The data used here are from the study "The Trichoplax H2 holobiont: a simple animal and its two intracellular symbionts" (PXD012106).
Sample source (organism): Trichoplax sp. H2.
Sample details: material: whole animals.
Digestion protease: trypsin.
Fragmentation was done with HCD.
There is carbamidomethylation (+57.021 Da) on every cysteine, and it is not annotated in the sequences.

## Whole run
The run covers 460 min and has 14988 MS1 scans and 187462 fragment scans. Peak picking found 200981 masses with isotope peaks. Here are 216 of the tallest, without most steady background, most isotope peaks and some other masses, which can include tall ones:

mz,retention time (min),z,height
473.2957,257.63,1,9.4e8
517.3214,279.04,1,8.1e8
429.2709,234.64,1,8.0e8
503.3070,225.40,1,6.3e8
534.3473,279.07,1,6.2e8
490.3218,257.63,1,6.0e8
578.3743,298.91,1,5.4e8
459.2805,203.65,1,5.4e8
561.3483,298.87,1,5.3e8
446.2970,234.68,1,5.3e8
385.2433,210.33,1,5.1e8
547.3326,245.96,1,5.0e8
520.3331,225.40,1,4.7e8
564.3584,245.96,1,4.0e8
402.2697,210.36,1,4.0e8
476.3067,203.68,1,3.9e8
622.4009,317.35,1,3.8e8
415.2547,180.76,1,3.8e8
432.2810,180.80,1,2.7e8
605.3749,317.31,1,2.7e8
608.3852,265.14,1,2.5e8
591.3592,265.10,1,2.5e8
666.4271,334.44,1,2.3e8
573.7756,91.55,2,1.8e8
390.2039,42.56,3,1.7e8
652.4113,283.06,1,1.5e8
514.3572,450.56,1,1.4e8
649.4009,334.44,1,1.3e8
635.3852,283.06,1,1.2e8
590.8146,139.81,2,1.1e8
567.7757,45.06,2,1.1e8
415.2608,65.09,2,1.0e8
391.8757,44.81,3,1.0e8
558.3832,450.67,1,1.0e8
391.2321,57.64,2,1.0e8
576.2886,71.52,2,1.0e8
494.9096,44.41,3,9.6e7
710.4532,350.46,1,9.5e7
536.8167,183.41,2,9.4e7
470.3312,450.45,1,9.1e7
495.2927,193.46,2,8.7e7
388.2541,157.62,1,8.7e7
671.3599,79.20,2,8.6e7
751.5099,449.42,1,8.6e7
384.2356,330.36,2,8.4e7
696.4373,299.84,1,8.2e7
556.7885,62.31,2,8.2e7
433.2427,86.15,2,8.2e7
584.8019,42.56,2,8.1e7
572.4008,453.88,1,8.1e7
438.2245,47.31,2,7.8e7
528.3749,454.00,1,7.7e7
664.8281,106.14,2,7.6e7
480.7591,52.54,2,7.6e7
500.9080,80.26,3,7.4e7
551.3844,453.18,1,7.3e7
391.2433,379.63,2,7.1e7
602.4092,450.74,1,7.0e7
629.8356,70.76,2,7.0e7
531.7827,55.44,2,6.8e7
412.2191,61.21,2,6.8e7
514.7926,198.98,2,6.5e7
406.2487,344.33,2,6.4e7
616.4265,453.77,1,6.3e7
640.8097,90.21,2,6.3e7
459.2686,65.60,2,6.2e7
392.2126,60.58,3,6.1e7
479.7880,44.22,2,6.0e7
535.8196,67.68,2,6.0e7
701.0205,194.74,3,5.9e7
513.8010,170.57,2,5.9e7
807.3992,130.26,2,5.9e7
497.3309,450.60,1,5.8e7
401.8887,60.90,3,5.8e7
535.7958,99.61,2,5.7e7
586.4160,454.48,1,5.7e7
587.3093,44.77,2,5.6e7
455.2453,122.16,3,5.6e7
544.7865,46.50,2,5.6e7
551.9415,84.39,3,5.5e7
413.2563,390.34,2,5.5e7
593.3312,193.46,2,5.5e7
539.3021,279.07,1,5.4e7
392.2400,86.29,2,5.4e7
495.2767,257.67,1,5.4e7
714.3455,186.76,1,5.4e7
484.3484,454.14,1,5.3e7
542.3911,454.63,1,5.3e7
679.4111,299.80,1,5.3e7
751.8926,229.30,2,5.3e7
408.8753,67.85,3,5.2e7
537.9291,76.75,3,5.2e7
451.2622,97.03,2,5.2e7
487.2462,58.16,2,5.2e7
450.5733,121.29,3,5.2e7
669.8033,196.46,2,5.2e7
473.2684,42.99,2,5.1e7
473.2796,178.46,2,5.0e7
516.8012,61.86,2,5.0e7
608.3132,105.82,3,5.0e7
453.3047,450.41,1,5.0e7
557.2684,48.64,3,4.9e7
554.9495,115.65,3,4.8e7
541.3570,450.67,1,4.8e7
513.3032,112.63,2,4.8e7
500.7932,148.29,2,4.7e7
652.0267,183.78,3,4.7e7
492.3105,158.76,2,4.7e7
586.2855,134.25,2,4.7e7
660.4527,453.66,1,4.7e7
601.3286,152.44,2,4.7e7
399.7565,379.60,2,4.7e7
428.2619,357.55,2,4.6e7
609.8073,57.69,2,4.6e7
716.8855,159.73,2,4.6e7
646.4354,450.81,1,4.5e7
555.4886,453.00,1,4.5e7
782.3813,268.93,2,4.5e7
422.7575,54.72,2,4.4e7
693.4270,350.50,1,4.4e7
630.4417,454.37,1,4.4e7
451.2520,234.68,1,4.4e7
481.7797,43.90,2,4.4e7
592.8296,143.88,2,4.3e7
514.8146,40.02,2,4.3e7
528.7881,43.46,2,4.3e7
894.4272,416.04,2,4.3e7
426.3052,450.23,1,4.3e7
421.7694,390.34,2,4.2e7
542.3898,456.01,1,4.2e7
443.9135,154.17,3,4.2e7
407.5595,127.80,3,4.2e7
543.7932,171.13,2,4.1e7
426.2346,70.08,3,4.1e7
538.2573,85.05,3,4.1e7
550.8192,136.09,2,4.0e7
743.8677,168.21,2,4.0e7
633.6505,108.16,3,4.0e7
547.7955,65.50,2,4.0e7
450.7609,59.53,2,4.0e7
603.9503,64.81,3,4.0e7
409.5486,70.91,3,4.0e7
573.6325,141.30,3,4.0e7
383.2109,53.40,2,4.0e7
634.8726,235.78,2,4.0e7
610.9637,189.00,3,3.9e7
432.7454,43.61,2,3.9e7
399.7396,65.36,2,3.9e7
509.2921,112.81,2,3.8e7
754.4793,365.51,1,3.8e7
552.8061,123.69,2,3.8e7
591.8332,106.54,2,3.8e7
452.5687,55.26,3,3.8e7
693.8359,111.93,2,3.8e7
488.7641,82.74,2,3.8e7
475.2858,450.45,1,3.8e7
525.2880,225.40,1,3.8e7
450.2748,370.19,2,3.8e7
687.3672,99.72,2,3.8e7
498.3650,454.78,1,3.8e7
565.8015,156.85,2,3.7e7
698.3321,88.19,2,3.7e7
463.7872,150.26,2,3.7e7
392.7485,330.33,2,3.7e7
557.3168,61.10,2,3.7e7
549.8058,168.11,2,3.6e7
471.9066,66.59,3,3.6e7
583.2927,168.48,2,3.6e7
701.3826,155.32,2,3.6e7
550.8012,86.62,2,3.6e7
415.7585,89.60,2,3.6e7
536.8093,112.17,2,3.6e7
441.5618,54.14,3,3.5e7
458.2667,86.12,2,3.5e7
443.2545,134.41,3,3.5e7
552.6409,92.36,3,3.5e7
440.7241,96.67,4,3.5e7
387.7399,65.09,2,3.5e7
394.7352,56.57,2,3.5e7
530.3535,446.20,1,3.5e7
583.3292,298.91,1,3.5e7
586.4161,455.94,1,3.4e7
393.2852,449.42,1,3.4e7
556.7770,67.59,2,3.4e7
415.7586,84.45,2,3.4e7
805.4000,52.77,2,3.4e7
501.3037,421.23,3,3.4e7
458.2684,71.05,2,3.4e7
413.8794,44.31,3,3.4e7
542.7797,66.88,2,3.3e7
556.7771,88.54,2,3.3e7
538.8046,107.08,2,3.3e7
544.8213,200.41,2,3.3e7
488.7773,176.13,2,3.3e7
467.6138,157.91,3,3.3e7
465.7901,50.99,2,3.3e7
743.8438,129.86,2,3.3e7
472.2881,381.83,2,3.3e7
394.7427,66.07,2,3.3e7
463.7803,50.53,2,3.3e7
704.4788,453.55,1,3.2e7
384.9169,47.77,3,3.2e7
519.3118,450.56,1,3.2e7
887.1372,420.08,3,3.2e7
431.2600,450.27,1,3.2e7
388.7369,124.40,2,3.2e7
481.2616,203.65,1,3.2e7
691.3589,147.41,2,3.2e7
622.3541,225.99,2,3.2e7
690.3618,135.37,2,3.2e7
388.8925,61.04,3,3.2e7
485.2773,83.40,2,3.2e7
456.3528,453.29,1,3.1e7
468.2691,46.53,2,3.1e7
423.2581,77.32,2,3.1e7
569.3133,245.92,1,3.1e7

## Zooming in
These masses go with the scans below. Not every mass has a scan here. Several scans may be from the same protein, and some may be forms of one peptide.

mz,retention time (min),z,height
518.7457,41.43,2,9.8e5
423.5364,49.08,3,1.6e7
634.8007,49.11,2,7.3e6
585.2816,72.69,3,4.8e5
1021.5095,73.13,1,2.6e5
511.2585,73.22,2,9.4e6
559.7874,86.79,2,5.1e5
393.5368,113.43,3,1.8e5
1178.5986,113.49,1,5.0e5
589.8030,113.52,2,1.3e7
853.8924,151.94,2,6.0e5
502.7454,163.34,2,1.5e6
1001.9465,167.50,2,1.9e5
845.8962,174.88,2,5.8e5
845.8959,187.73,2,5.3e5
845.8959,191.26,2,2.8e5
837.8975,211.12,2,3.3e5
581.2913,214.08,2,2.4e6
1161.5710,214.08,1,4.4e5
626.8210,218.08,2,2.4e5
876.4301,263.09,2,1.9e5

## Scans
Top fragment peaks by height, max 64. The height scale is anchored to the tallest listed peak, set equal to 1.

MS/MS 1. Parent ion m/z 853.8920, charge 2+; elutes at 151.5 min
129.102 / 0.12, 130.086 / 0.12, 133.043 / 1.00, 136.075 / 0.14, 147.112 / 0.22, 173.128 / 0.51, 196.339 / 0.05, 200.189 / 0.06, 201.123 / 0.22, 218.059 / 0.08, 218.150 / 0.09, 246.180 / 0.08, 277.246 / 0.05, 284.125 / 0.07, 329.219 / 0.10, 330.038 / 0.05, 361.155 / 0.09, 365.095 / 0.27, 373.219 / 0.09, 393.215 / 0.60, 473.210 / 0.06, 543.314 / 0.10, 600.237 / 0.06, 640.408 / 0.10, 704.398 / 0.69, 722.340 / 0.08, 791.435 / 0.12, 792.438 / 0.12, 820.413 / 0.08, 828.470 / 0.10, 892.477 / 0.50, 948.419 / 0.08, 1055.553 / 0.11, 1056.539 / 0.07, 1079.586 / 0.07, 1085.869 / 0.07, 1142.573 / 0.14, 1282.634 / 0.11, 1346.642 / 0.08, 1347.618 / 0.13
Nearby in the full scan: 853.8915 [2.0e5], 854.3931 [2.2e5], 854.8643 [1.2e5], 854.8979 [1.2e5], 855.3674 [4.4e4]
Candidate: SLCGM(ox)SYTSPTIM(ox)VK
Posterior probability: 99%
Protein: Expressed protein (TRIADDRAFT_64428, B3SEM6, Trichoplax adhaerens)
Peak identities:
| m/z | ion |
|---|---|
| 129.102 | y1-H2O |
| 130.086 | y1-NH3 |
| 133.043 | immonium C(cam) |
| 136.075 | immonium Y |
| 147.112 | y1 |
| 173.128 | a2 |
| 201.123 | b2 |
| 218.059 | internal-CG |
| 246.180 | y2 |
| 329.219 | y3-CH4SO |
| 361.155 | b3 |
| 365.095 | internal-CGM(ox) |
| 393.215 | y3 |
| 704.398 | y6 |
| 791.435 | y7 |
| 892.477 | y8 |
| 1055.553 | y9 |
| 1142.573 | y10 |
| 1282.634 | y12-CH4SO |
| 1346.642 | y12 |

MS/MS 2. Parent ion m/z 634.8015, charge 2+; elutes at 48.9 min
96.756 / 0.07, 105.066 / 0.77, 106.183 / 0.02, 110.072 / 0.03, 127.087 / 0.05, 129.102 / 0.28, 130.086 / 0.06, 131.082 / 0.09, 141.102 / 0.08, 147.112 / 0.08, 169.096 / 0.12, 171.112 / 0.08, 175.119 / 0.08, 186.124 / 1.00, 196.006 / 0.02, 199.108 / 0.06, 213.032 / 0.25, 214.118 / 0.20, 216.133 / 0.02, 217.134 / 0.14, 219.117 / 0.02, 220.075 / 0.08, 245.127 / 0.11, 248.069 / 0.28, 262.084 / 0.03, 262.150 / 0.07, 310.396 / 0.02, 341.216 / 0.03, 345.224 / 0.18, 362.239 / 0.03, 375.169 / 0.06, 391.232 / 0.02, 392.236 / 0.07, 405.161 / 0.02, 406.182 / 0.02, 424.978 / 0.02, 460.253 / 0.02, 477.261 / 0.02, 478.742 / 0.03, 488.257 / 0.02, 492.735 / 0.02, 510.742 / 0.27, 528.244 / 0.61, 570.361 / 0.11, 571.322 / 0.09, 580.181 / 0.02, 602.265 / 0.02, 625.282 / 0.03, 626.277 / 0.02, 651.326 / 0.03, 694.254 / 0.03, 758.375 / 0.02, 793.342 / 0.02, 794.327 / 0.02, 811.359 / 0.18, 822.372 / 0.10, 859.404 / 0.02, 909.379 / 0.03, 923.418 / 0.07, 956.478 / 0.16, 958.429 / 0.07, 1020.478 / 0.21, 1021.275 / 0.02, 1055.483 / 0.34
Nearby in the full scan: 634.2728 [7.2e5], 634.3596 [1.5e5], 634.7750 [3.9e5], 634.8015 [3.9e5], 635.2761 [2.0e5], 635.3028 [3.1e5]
Candidate: NVPFCSSDSKK
Posterior probability: 99%
Protein: Expressed protein (TRIADDRAFT_64428, B3SEM6, Trichoplax adhaerens)
Peak identities:
| m/z | ion |
|---|---|
| 129.102 | y1-H2O |
| 130.086 | y1-NH3 |
| 147.112 | y1 |
| 186.124 | a2 |
| 214.118 | b2 |
| 362.239 | y3 |
| 405.161 | internal-PFC |
| 406.182 | y7++ |
| 477.261 | y4 |
| 528.244 | y9++ |
| 651.326 | y6 |
| 793.342 | y7-H2O |
| 794.327 | y7-NH3 |
| 811.359 | y7 |
| 958.429 | y8 |
| 1055.483 | y9 |
Probable second peptide in the scan: SCPTTNM(ox)DGIR/2 at m/z 634.27, with y1 175.119, b2 248.069, y3 345.224, y4 460.253, y7 822.372, y8 923.418, y9 1020.478

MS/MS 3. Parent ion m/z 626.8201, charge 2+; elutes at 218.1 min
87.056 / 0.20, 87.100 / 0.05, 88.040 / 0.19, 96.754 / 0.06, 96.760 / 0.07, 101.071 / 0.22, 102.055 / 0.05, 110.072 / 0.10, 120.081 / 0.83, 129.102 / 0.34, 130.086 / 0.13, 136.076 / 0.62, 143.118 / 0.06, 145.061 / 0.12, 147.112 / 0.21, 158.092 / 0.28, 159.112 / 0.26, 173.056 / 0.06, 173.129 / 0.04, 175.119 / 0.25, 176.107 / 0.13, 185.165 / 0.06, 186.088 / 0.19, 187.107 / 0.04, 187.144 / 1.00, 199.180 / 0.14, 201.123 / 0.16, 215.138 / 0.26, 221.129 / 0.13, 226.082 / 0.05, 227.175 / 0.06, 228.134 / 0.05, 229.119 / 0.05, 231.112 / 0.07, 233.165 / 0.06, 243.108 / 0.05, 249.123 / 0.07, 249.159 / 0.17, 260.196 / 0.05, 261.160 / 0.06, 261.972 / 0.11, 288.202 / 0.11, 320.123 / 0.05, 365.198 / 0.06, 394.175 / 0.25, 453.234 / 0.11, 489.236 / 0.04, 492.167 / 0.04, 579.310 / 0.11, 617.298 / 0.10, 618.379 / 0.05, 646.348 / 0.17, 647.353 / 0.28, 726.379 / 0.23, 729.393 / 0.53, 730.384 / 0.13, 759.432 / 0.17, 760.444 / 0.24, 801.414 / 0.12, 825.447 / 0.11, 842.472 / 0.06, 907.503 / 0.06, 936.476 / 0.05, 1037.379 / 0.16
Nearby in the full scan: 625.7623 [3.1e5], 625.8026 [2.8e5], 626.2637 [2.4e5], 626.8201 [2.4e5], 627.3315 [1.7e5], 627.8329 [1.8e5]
Candidate: NANQVFGDFLK
Posterior probability: 95%
Protein: FCH domain-containing protein (TRIADDRAFT_59405, B3S4Z5, Trichoplax adhaerens)
Peak identities:
| m/z | ion |
|---|---|
| 87.056 | a1 |
| 88.040 | immonium D |
| 101.071 | immonium Q |
| 120.081 | immonium F |
| 129.102 | y1-H2O |
| 130.086 | y1-NH3 |
| 147.112 | y1 |
| 158.092 | a2 |
| 186.088 | b2 |
| 260.196 | y2 |
| 320.123 | internal-FGD |
| 579.310 | y5 |
| 726.379 | y6 |
| 825.447 | y7 |
| 936.476 | y8-NH3 |

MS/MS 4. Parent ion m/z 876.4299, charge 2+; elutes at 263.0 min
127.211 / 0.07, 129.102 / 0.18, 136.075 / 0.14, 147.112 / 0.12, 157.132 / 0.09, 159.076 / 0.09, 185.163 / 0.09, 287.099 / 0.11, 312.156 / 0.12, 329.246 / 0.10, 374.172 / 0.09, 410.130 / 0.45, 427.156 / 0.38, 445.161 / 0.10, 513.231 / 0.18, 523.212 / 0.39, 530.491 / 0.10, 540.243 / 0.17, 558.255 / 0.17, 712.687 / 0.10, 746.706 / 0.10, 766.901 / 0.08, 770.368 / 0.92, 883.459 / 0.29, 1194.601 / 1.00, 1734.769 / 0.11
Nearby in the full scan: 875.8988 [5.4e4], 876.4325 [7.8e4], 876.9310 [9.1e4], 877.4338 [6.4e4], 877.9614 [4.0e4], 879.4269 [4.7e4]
Candidate: GTGNDIPVDIPFESYK
Posterior probability: 90%
Protein: FCH domain-containing protein (TRIADDRAFT_59405, B3S4Z5, Trichoplax adhaerens)
Peak identities:
| m/z | ion |
|---|---|
| 129.102 | y1-H2O |
| 136.075 | immonium Y |
| 147.112 | y1 |
| 159.076 | b2 |
| 287.099 | internal-GND |
| 312.156 | internal-PVD |
| 374.172 | internal-PFE |
| 427.156 | b5-H2O |
| 445.161 | b5 |
| 540.243 | b6-H2O |
| 558.255 | b6 |
| 770.368 | y6 |
| 883.459 | y7 |
| 1194.601 | y10 |

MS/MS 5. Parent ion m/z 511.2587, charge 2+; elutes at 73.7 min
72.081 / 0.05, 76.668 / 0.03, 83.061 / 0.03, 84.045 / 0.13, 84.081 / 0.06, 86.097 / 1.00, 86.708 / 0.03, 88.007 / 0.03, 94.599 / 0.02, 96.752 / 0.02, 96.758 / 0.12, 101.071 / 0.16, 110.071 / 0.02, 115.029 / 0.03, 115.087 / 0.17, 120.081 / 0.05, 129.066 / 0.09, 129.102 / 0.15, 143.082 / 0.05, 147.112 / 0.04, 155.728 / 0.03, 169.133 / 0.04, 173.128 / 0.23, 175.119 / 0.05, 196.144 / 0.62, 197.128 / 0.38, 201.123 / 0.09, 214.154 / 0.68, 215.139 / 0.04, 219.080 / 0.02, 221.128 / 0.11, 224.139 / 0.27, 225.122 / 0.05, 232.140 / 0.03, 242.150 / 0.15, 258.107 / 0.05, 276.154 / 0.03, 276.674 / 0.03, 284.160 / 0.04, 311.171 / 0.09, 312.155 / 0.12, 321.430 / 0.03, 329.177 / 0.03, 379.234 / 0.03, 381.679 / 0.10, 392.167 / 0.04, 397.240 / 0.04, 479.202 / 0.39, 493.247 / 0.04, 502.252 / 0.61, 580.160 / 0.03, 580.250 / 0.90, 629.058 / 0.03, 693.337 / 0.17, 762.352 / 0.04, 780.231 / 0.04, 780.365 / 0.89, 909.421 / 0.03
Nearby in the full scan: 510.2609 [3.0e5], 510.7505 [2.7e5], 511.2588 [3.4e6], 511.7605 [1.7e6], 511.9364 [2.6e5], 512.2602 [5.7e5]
Candidate: QISLTSCGR
Posterior probability: 99%
Protein: Expressed protein (TRIADDRAFT_64428, B3SEM6, Trichoplax adhaerens)
Peak identities:
| m/z | ion |
|---|---|
| 84.045 | immonium Q-NH3 |
| 86.097 | immonium L/I |
| 101.071 | a1 |
| 173.128 | internal-IS-CO |
| 175.119 | y1 |
| 197.128 | internal-LT-H2O |
| 201.123 | internal-IS |
| 214.154 | a2 |
| 215.139 | internal-LT |
| 224.139 | b2-H2O |
| 225.122 | b2-NH3 |
| 232.140 | y2 |
| 242.150 | b2 |
| 311.171 | b3-H2O |
| 312.155 | b3-NH3 |
| 329.177 | b3 |
| 381.679 | y7-H2O++ |
| 392.167 | y3 |
| 479.202 | y4 |
| 502.252 | precursor-H2O++ |
| 580.250 | y5 |
| 693.337 | y6 |
| 762.352 | y7-H2O |
| 780.365 | y7 |

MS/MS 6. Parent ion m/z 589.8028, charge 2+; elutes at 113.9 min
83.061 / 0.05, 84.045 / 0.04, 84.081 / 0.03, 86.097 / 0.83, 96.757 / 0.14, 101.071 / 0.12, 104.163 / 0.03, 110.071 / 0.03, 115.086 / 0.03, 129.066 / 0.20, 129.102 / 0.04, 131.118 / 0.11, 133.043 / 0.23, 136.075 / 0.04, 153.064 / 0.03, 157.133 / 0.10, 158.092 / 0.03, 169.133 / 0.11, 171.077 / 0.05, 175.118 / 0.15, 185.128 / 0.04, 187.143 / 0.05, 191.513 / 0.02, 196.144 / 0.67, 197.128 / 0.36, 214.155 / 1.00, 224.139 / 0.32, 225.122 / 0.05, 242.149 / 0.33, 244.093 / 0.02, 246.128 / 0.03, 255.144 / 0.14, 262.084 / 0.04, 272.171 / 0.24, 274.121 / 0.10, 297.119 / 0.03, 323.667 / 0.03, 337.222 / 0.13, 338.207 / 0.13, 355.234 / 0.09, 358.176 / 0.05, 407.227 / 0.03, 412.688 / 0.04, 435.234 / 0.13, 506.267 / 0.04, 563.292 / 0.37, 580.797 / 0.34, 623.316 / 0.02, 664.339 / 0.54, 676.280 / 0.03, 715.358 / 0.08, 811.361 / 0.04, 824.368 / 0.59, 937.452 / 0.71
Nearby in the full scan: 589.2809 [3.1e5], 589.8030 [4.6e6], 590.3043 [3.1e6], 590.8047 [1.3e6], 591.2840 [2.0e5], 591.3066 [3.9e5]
Candidate: QILCTGAYPR
Posterior probability: 99%
Protein: Expressed protein (TRIADDRAFT_64428, B3SEM6, Trichoplax adhaerens)
Peak identities:
| m/z | ion |
|---|---|
| 84.045 | immonium Q-NH3 |
| 86.097 | immonium L/I |
| 101.071 | a1 |
| 129.066 | internal-GA |
| 133.043 | immonium C(cam) |
| 136.075 | immonium Y |
| 158.092 | y1-NH3 |
| 175.118 | y1 |
| 214.155 | a2 |
| 224.139 | b2-H2O |
| 225.122 | b2-NH3 |
| 242.149 | b2 |
| 246.128 | internal-LC-CO |
| 255.144 | y2-NH3 |
| 262.084 | internal-CT |
| 272.171 | y2 |
| 274.121 | internal-LC |
| 323.667 | y6-H2O++ |
| 337.222 | b3-H2O |
| 338.207 | b3-NH3 |
| 355.234 | b3 |
| 412.688 | y7++ |
| 435.234 | y3 |
| 506.267 | y4 |
| 563.292 | y5 |
| 580.797 | precursor-H2O++ |
| 664.339 | y6 |
| 824.368 | y7 |
| 937.452 | y8 |

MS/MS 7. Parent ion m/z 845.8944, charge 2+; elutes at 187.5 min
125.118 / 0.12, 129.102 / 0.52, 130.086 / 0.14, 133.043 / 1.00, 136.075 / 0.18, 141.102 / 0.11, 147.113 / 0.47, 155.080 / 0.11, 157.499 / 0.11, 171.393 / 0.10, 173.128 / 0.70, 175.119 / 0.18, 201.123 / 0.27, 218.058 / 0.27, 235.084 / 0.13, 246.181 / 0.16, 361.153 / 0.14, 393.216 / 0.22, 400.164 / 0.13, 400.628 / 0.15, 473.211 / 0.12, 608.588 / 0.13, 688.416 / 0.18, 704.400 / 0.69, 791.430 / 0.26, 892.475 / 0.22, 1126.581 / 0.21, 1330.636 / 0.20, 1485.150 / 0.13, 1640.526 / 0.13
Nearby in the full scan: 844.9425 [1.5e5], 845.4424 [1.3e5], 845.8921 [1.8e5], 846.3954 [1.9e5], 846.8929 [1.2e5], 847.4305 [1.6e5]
Against scan 1, the neutral mass is about 16.00 Da lighter. Shared peaks include scan 1's b2, b3, y1, y2, y3, y6, y7 and y8. Shifted by that mass: that scan's y12 to 1330.636.
Candidate: SLCGMSYTSPTIM(ox)VK
Posterior probability: 99%
Protein: Expressed protein (TRIADDRAFT_64428, B3SEM6, Trichoplax adhaerens)
Peak identities:
| m/z | ion |
|---|---|
| 129.102 | y1-H2O |
| 130.086 | y1-NH3 |
| 133.043 | immonium C(cam) |
| 136.075 | immonium Y |
| 147.113 | y1 |
| 173.128 | a2 |
| 201.123 | b2 |
| 218.058 | internal-CG |
| 246.181 | y2 |
| 361.153 | b3 |
| 393.216 | y3 |
| 400.164 | b4-H2O |
| 704.400 | y6 |
| 791.430 | y7 |
| 892.475 | y8 |
| 1330.636 | y12 |

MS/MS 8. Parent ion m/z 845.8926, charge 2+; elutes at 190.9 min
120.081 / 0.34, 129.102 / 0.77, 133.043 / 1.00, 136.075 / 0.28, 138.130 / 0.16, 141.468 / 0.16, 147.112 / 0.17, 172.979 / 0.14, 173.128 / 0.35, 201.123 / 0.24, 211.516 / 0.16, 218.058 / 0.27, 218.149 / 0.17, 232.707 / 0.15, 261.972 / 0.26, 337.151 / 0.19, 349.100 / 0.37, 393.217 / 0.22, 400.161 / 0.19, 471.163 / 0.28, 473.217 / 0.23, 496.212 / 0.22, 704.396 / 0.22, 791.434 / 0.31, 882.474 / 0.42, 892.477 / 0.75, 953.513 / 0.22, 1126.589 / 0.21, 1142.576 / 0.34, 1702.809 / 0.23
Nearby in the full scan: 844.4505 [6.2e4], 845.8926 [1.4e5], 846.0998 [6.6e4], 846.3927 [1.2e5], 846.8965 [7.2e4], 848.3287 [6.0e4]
The same precursor as scan 7, but 3 min later. Shared peaks include that scan's b2, y1, y3, y6, y7 and y8.
Candidate: SLCGMSYTSPTIM(ox)VK
Posterior probability: 99%
Protein: Expressed protein (TRIADDRAFT_64428, B3SEM6, Trichoplax adhaerens)
Peak identities:
| m/z | ion |
|---|---|
| 129.102 | y1-H2O |
| 133.043 | immonium C(cam) |
| 136.075 | immonium Y |
| 147.112 | y1 |
| 173.128 | a2 |
| 201.123 | b2 |
| 349.100 | internal-CGM |
| 393.217 | y3 |
| 400.161 | b4-H2O |
| 704.396 | y6 |
| 791.434 | y7 |
| 892.477 | y8 |
| 1142.576 | y10 |

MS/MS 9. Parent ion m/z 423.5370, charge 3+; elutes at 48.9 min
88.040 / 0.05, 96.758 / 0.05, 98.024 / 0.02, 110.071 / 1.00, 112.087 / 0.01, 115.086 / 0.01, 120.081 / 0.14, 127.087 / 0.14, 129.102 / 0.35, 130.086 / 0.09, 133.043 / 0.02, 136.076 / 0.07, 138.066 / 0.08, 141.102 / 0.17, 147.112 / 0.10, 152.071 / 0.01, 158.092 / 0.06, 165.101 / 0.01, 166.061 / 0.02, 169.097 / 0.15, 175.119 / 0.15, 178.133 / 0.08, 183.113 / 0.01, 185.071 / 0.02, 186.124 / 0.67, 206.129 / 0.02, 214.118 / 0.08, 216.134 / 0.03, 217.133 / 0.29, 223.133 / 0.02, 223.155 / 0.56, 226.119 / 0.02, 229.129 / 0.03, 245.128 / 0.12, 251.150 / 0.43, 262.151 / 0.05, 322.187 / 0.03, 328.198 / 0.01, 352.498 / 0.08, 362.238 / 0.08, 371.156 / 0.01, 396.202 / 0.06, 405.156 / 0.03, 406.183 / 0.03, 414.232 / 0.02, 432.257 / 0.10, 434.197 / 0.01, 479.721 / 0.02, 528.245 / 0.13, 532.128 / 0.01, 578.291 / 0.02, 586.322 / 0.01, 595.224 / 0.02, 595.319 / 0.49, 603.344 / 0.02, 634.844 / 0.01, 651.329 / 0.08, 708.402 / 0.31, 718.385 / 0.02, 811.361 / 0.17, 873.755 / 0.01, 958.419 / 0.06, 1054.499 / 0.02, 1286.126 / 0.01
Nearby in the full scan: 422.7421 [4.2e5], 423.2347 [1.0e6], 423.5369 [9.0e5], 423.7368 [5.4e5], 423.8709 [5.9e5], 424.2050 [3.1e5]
Same neutral mass as scan 2, in a different charge state and at about the same time. The peaks in common include scan 2's b2, y1, y3, y6, y7, y7++, y8 and y9++.
Candidate: NVPFCSSDSKK
Posterior probability: 99%
Protein: Expressed protein (TRIADDRAFT_64428, B3SEM6, Trichoplax adhaerens)
Peak identities:
| m/z | ion |
|---|---|
| 88.040 | immonium D |
| 120.081 | immonium F |
| 129.102 | y1-H2O |
| 130.086 | y1-NH3 |
| 133.043 | immonium C(cam) |
| 147.112 | y1 |
| 186.124 | a2 |
| 214.118 | b2 |
| 352.498 | y9+++ |
| 362.238 | y3 |
| 405.156 | internal-PFC |
| 406.183 | y7++ |
| 479.721 | y8++ |
| 528.245 | y9++ |
| 651.329 | y6 |
| 811.361 | y7 |
| 958.419 | y8 |

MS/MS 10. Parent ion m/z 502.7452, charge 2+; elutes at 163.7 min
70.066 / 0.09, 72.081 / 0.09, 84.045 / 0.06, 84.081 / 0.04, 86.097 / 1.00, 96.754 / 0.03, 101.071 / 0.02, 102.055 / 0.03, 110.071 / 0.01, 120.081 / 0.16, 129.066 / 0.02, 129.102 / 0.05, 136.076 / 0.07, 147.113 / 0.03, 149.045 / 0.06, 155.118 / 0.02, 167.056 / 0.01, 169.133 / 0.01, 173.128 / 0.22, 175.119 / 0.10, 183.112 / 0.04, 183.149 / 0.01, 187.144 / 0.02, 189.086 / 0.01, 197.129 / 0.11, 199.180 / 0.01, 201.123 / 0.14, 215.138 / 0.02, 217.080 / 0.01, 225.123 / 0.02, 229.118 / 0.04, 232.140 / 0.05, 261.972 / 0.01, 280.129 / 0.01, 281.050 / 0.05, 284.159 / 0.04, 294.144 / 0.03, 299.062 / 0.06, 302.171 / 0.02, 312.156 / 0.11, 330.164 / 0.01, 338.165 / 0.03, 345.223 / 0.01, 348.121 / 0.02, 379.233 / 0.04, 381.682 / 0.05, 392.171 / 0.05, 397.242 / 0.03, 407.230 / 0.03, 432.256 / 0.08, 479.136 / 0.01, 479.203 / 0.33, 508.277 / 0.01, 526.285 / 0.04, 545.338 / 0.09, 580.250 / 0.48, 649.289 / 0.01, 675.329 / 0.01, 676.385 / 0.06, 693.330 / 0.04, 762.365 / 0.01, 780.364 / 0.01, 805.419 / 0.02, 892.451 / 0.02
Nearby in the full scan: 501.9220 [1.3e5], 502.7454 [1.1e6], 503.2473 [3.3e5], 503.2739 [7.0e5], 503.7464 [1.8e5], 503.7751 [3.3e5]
Relative to scan 5, the neutral mass is about 17.03 Da lighter. The peaks in common include that scan's y1, y2, y3, y4, y5, y6 and y7. Shifted by that mass: scan 5's b2 to 225.123, b3 to 312.156.
Candidate: (pyro)-QISLTSCGR
Posterior probability: 99%
Protein: Expressed protein (TRIADDRAFT_64428, B3SEM6, Trichoplax adhaerens)
Peak identities:
| m/z | ion |
|---|---|
| 84.045 | a1 |
| 86.097 | immonium L/I |
| 101.071 | immonium Q |
| 175.119 | y1 |
| 187.144 | internal-LT-CO |
| 189.086 | internal-TS |
| 197.129 | a2 |
| 215.138 | internal-LT |
| 225.123 | b2 |
| 232.140 | y2 |
| 284.159 | a3 |
| 294.144 | b3-H2O |
| 302.171 | internal-SLT |
| 312.156 | b3 |
| 338.165 | y6-H2O++ |
| 381.682 | y7-H2O++ |
| 392.171 | y3 |
| 407.230 | b4-H2O |
| 479.203 | y4 |
| 508.277 | b5-H2O |
| 526.285 | b5 |
| 580.250 | y5 |
| 675.329 | y6-H2O |
| 693.330 | y6 |
| 780.364 | y7 |
Probable second peptide in the scan: LSEMLSLGR/2 at m/z 503.27, with b2 201.123, b3 330.164, y3 345.223, y4 432.256, y5 545.338, y6 676.385, y7 805.419, y8 892.451

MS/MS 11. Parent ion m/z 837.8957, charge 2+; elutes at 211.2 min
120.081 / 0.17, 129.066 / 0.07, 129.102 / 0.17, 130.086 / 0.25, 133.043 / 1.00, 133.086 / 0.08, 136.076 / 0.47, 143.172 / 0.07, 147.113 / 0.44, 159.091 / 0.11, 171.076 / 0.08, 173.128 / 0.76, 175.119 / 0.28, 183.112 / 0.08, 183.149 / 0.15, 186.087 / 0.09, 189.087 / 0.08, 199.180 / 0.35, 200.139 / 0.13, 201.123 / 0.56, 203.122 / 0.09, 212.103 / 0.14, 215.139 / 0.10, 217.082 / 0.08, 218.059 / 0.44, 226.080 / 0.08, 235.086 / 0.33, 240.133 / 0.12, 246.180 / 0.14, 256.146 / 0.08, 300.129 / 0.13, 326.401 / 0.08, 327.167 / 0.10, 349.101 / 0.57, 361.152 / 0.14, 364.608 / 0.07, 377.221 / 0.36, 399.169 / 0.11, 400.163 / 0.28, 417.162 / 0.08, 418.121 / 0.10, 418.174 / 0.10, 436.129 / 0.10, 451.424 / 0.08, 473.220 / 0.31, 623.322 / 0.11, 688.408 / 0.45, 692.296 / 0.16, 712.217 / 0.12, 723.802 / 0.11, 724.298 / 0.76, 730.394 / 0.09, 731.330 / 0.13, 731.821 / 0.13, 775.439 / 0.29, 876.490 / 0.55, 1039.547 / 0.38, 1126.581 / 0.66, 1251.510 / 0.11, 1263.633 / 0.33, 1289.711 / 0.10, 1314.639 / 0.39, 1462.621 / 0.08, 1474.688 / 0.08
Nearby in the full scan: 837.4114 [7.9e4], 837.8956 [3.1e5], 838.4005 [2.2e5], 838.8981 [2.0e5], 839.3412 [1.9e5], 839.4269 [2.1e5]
Against scan 8, this peptide measures about 15.99 Da lighter. Recurring here: scan 8's b2 and y1. Moved by the same mass: scan 8's y3 to 377.221, y6 to 688.408, y7 to 775.439, y8 to 876.490, y10 to 1126.581.
Candidate: SLCGMSYTSPTIMVK
Posterior probability: 99%
Protein: Expressed protein (TRIADDRAFT_64428, B3SEM6, Trichoplax adhaerens)
Peak identities:
| m/z | ion |
|---|---|
| 129.102 | y1-H2O |
| 130.086 | y1-NH3 |
| 133.043 | immonium C(cam) |
| 136.076 | immonium Y |
| 147.113 | y1 |
| 171.076 | internal-TS-H2O |
| 173.128 | a2 |
| 183.112 | b2-H2O |
| 189.087 | internal-TS |
| 201.123 | b2 |
| 215.139 | internal-TI |
| 218.059 | internal-CG |
| 246.180 | y2 |
| 349.101 | internal-CGM |
| 361.152 | b3 |
| 377.221 | y3 |
| 400.163 | b4-H2O |
| 418.174 | b4 |
| 436.129 | internal-CGMS |
| 688.408 | y6 |
| 775.439 | y7 |
| 876.490 | y8 |
| 1039.547 | y9 |
| 1126.581 | y10 |
| 1314.639 | y12 |

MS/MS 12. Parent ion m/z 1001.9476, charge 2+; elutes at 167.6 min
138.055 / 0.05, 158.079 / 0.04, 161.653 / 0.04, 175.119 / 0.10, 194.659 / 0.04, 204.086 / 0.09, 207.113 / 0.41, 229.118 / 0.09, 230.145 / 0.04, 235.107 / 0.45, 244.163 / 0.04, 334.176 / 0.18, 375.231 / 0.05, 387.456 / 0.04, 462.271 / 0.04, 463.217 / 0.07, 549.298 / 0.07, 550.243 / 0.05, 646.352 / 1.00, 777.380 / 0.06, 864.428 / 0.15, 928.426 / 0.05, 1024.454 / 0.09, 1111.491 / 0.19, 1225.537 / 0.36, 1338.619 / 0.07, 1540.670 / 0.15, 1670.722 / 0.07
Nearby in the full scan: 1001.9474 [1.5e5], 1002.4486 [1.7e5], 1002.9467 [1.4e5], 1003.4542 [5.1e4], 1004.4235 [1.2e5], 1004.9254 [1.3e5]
Candidate: AYVESDLNSCSMPSSSIR
Posterior probability: 99%
Protein: Expressed protein (TRIADDRAFT_64428, B3SEM6, Trichoplax adhaerens)
Peak identities:
| m/z | ion |
|---|---|
| 175.119 | y1 |
| 207.113 | a2 |
| 229.118 | internal-VE |
| 235.107 | b2 |
| 334.176 | b3 |
| 375.231 | y3 |
| 462.271 | y4 |
| 463.217 | b4 |
| 549.298 | y5 |
| 550.243 | b5 |
| 646.352 | y6 |
| 777.380 | y7 |
| 864.428 | y8 |
| 1024.454 | y9 |
| 1111.491 | y10 |
| 1225.537 | y11 |
| 1338.619 | y12 |
| 1540.670 | y14 |

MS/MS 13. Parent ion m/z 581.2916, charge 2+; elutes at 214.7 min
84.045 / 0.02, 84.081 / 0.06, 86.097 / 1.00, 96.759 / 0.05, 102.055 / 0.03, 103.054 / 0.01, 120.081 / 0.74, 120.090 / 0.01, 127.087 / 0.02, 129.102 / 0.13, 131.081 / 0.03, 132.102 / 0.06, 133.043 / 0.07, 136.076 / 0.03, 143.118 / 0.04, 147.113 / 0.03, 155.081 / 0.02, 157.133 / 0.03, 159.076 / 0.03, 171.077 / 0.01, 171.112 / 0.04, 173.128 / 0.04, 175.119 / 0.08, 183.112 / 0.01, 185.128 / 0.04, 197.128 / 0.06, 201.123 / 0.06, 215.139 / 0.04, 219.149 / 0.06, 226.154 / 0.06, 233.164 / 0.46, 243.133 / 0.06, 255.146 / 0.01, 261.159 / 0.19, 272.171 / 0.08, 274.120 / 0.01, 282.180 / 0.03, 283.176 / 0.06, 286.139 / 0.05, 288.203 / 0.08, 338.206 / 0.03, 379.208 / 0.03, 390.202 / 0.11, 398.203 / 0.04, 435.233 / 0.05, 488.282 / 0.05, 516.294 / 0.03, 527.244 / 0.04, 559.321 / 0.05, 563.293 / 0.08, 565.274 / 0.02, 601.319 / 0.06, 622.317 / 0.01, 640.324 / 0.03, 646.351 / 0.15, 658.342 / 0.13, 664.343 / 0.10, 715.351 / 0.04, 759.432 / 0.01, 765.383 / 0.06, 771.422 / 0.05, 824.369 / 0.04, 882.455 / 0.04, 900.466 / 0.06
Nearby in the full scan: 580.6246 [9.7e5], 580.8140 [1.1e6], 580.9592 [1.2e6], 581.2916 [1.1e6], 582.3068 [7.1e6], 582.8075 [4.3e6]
Compared with scan 6, the neutral mass is about 17.02 Da lighter. Shared peaks include scan 6's y1, y2, y3, y5, y6 and y7. Moved by the same mass: that scan's b3 to 338.206.
Candidate: (pyro)-QILCTGAYPR
Posterior probability: 99%
Protein: Expressed protein (TRIADDRAFT_64428, B3SEM6, Trichoplax adhaerens)
Peak identities:
| m/z | ion |
|---|---|
| 84.045 | a1 |
| 86.097 | immonium L/I |
| 133.043 | immonium C(cam) |
| 136.076 | immonium Y |
| 175.119 | y1 |
| 197.128 | a2 |
| 255.146 | y2-NH3 |
| 272.171 | y2 |
| 338.206 | b3 |
| 435.233 | y3 |
| 563.293 | y5 |
| 664.343 | y6 |
| 824.369 | y7 |

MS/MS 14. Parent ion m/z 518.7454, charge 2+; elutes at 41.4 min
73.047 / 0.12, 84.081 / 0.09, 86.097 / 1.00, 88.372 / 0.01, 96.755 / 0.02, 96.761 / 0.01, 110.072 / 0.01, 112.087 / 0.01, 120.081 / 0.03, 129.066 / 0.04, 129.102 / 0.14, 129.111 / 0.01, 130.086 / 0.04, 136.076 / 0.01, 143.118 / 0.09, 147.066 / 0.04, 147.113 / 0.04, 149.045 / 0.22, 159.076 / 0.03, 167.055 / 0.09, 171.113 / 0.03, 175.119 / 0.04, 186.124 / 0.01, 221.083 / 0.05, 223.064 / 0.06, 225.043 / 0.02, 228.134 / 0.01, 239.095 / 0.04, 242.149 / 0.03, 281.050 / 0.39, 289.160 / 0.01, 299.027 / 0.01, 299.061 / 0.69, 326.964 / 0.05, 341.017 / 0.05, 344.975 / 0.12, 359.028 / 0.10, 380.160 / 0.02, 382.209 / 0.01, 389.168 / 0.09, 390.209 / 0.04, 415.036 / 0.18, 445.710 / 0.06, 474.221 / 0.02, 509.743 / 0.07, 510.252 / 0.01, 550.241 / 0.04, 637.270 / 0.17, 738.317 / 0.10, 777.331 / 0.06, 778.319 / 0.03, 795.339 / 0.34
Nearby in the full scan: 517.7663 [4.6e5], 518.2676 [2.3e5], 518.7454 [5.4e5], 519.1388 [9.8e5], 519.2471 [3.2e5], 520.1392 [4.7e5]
Candidate: AGIGTSCTNR
Posterior probability: 99%
Protein: Expressed protein (TRIADDRAFT_64428, B3SEM6, Trichoplax adhaerens)
Peak identities:
| m/z | ion |
|---|---|
| 86.097 | immonium L/I |
| 112.087 | immonium R-NH3 |
| 129.066 | b2 |
| 143.118 | internal-GI-CO |
| 159.076 | internal-GT |
| 171.113 | internal-GI |
| 175.119 | y1 |
| 228.134 | internal-GIG |
| 242.149 | b3 |
| 289.160 | y2 |
| 382.209 | b5-H2O |
| 389.168 | y7-H2O++ |
| 390.209 | y3 |
| 445.710 | y8-H2O++ |
| 474.221 | y9-H2O++ |
| 509.743 | precursor-H2O++ |
| 550.241 | y4 |
| 637.270 | y5 |
| 738.317 | y6 |
| 777.331 | y7-H2O |
| 778.319 | y7-NH3 |
| 795.339 | y7 |

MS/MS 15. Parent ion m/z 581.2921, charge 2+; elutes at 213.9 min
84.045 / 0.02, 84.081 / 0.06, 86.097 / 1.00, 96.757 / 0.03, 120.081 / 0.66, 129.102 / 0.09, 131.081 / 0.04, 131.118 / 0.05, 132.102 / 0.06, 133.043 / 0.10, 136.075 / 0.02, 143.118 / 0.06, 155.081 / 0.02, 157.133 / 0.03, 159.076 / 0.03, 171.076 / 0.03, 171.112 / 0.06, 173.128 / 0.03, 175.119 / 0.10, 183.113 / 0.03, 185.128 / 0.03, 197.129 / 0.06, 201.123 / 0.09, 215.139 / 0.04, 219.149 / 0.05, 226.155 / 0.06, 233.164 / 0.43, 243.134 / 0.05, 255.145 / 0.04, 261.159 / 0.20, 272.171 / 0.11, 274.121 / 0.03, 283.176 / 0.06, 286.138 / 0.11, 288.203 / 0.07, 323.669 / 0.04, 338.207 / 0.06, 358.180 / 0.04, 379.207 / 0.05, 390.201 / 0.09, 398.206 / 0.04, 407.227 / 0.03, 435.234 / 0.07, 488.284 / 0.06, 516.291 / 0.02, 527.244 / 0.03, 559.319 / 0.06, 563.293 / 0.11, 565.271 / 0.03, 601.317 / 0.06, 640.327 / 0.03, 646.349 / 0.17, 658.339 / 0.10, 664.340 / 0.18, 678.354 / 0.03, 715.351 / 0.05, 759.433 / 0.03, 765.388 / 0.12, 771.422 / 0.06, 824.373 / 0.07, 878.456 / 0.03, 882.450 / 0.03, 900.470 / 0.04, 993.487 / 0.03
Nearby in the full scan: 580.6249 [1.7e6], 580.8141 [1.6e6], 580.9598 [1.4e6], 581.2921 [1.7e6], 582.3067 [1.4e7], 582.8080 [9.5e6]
The same precursor as scan 13. Shared peaks include that scan's b3, y1, y2, y3, y5, y6 and y7.
Candidate: (pyro)-QILCTGAYPR
Posterior probability: 99%
Protein: Expressed protein (TRIADDRAFT_64428, B3SEM6, Trichoplax adhaerens)
Peak identities:
| m/z | ion |
|---|---|
| 84.045 | a1 |
| 86.097 | immonium L/I |
| 133.043 | immonium C(cam) |
| 136.075 | immonium Y |
| 175.119 | y1 |
| 197.129 | a2 |
| 255.145 | y2-NH3 |
| 272.171 | y2 |
| 323.669 | y6-H2O++ |
| 338.207 | b3 |
| 435.234 | y3 |
| 563.293 | y5 |
| 664.340 | y6 |
| 824.373 | y7 |

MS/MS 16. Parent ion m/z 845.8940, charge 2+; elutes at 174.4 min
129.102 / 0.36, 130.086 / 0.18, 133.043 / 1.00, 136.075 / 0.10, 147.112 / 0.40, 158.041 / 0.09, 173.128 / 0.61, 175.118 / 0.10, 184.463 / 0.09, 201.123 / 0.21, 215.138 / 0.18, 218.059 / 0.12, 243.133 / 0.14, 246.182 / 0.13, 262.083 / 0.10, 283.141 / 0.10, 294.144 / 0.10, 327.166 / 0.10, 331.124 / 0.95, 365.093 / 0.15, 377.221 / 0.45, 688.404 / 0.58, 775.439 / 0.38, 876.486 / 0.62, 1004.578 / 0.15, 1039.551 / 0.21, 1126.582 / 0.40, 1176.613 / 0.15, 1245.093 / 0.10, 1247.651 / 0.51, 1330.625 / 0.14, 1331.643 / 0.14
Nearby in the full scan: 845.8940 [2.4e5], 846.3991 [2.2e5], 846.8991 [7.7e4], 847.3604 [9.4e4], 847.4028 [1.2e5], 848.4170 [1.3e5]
The same precursor as scan 7, but 13 min earlier. A modification may sit on another residue here, which would move the fragments between the two sites. Recurring here: that scan's b2, y1 and y2.
Candidate: SLCGM(ox)SYTSPTIMVK
Posterior probability: 99%
Protein: Expressed protein (TRIADDRAFT_64428, B3SEM6, Trichoplax adhaerens)
Peak identities:
| m/z | ion |
|---|---|
| 129.102 | y1-H2O |
| 130.086 | y1-NH3 |
| 133.043 | immonium C(cam) |
| 136.075 | immonium Y |
| 147.112 | y1 |
| 173.128 | a2 |
| 201.123 | b2 |
| 215.138 | internal-TI |
| 218.059 | internal-CG |
| 246.182 | y2 |
| 365.093 | internal-CGM(ox) |
| 377.221 | y3 |
| 688.404 | y6 |
| 775.439 | y7 |
| 876.486 | y8 |
| 1039.551 | y9 |
| 1126.582 | y10 |

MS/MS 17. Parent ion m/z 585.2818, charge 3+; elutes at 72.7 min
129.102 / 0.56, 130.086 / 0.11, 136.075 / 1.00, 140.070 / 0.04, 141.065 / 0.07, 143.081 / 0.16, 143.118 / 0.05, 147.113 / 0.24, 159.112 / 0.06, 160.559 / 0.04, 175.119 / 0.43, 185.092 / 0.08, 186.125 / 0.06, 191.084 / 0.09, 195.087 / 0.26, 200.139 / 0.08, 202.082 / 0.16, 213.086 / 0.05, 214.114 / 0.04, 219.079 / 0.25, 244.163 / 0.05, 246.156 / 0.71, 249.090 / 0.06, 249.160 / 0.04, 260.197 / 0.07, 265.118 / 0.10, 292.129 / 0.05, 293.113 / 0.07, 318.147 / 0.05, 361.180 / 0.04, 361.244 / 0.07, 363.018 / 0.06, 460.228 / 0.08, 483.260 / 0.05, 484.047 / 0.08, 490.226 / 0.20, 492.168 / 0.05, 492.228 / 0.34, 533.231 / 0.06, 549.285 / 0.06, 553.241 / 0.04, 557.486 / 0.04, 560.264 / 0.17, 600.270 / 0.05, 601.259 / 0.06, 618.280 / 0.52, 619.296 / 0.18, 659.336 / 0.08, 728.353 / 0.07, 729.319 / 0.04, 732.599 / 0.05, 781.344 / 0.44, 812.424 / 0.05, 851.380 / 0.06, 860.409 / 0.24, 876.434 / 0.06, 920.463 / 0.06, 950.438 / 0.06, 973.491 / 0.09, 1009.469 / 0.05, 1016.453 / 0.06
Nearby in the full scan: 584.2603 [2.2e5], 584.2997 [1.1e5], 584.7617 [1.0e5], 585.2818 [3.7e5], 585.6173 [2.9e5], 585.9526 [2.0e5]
Candidate: KSTENVSNLYQEDAR
Posterior probability: 99%
Protein: FCH domain-containing protein (TRIADDRAFT_59405, B3S4Z5, Trichoplax adhaerens)
Peak identities:
| m/z | ion |
|---|---|
| 136.075 | immonium Y |
| 175.119 | y1 |
| 202.082 | internal-SN |
| 246.156 | y2 |
| 292.129 | internal-YQ |
| 361.180 | y3 |
| 490.226 | y4 |
| 560.264 | b5 |
| 600.270 | y5-H2O |
| 601.259 | y5-NH3 |
| 618.280 | y5 |
| 659.336 | b6 |
| 728.353 | b7-H2O |
| 781.344 | y6 |
| 860.409 | b8 |
| 973.491 | b9 |

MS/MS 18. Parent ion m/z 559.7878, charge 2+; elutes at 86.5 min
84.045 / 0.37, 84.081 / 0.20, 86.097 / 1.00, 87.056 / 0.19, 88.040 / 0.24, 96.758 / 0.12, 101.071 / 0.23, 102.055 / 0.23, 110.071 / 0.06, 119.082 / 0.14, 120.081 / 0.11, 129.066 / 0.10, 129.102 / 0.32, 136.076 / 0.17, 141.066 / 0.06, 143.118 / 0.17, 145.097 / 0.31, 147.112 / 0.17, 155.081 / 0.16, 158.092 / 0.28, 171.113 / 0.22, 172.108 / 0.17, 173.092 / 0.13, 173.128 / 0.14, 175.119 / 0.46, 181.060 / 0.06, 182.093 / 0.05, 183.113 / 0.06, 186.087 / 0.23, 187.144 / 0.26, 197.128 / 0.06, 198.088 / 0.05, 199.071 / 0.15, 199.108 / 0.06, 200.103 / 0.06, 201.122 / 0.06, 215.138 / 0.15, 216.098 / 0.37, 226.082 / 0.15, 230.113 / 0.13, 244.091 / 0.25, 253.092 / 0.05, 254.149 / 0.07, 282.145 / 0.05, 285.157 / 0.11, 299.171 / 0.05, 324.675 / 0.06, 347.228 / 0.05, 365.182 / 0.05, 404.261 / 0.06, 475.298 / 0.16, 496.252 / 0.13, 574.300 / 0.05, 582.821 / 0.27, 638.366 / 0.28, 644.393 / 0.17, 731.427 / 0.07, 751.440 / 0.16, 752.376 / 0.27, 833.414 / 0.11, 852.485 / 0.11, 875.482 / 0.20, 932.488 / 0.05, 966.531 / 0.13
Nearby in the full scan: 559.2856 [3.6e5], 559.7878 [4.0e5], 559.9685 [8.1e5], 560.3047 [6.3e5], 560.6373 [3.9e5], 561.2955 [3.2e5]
Candidate: NEGSSPSLSLK
Posterior probability: 99%
Protein: FCH domain-containing protein (TRIADDRAFT_59405, B3S4Z5, Trichoplax adhaerens)
Peak identities:
| m/z | ion |
|---|---|
| 84.045 | immonium E-H2O |
| 84.081 | immonium K-NH3 |
| 86.097 | immonium L/I |
| 87.056 | a1 |
| 102.055 | immonium E |
| 129.102 | y1-H2O |
| 147.112 | y1 |
| 216.098 | a2 |
| 226.082 | b2-H2O |
| 244.091 | b2 |
| 347.228 | y3 |
| 644.393 | y6 |
| 731.427 | y7 |
| 875.482 | y9 |
Probable second peptide in the scan: QAVTNPTNTLYATKR/3 at m/z 559.97, with y1 175.119, b2 200.103, b3 299.171, y3 404.261, y4 475.298, y6 751.440, y7 852.485, y8 966.531

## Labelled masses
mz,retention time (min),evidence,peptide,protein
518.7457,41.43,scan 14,AGIGTSCTNR,Expressed protein (B3SEM6)
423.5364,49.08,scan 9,NVPFCSSDSKK,Expressed protein (B3SEM6)
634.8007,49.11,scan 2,NVPFCSSDSKK,Expressed protein (B3SEM6)
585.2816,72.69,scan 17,KSTENVSNLYQEDAR,FCH domain-containing protein (B3S4Z5)
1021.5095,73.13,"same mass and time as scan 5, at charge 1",QISLTSCGR,Expressed protein (B3SEM6)
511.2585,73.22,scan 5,QISLTSCGR,Expressed protein (B3SEM6)
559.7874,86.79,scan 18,NEGSSPSLSLK,FCH domain-containing protein (B3S4Z5)
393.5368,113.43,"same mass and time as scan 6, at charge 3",QILCTGAYPR,Expressed protein (B3SEM6)
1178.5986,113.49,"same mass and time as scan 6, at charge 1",QILCTGAYPR,Expressed protein (B3SEM6)
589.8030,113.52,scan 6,QILCTGAYPR,Expressed protein (B3SEM6)
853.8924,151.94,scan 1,SLCGM(ox)SYTSPTIM(ox)VK,Expressed protein (B3SEM6)
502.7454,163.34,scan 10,(pyro)-QISLTSCGR,Expressed protein (B3SEM6)
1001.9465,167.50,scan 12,AYVESDLNSCSMPSSSIR,Expressed protein (B3SEM6)
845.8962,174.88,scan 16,SLCGM(ox)SYTSPTIMVK,Expressed protein (B3SEM6)
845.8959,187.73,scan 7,SLCGMSYTSPTIM(ox)VK,Expressed protein (B3SEM6)
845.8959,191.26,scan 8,SLCGMSYTSPTIM(ox)VK,Expressed protein (B3SEM6)
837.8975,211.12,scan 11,SLCGMSYTSPTIMVK,Expressed protein (B3SEM6)
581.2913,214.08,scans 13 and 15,(pyro)-QILCTGAYPR,Expressed protein (B3SEM6)
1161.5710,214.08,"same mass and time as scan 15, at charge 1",(pyro)-QILCTGAYPR,Expressed protein (B3SEM6)
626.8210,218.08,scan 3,NANQVFGDFLK,FCH domain-containing protein (B3S4Z5)
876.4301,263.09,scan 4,GTGNDIPVDIPFESYK,FCH domain-containing protein (B3S4Z5)

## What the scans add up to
- Scans 1, 2, 5, 6, 7, 8, 9, 10, 11, 12, 13, 14, 15 and 16: 6 peptides of Expressed protein (TRIADDRAFT_64428, B3SEM6, Trichoplax adhaerens). These scans cover residues 22-54, 84-93, 138-146, 191-200 and 208-218 of its 285 residues.
- Scans 3, 4, 17 and 18: 4 peptides of FCH domain-containing protein (TRIADDRAFT_59405, B3S4Z5, Trichoplax adhaerens). These scans cover residues 34-44, 82-96, 263-278 and 521-531 of its 576 residues.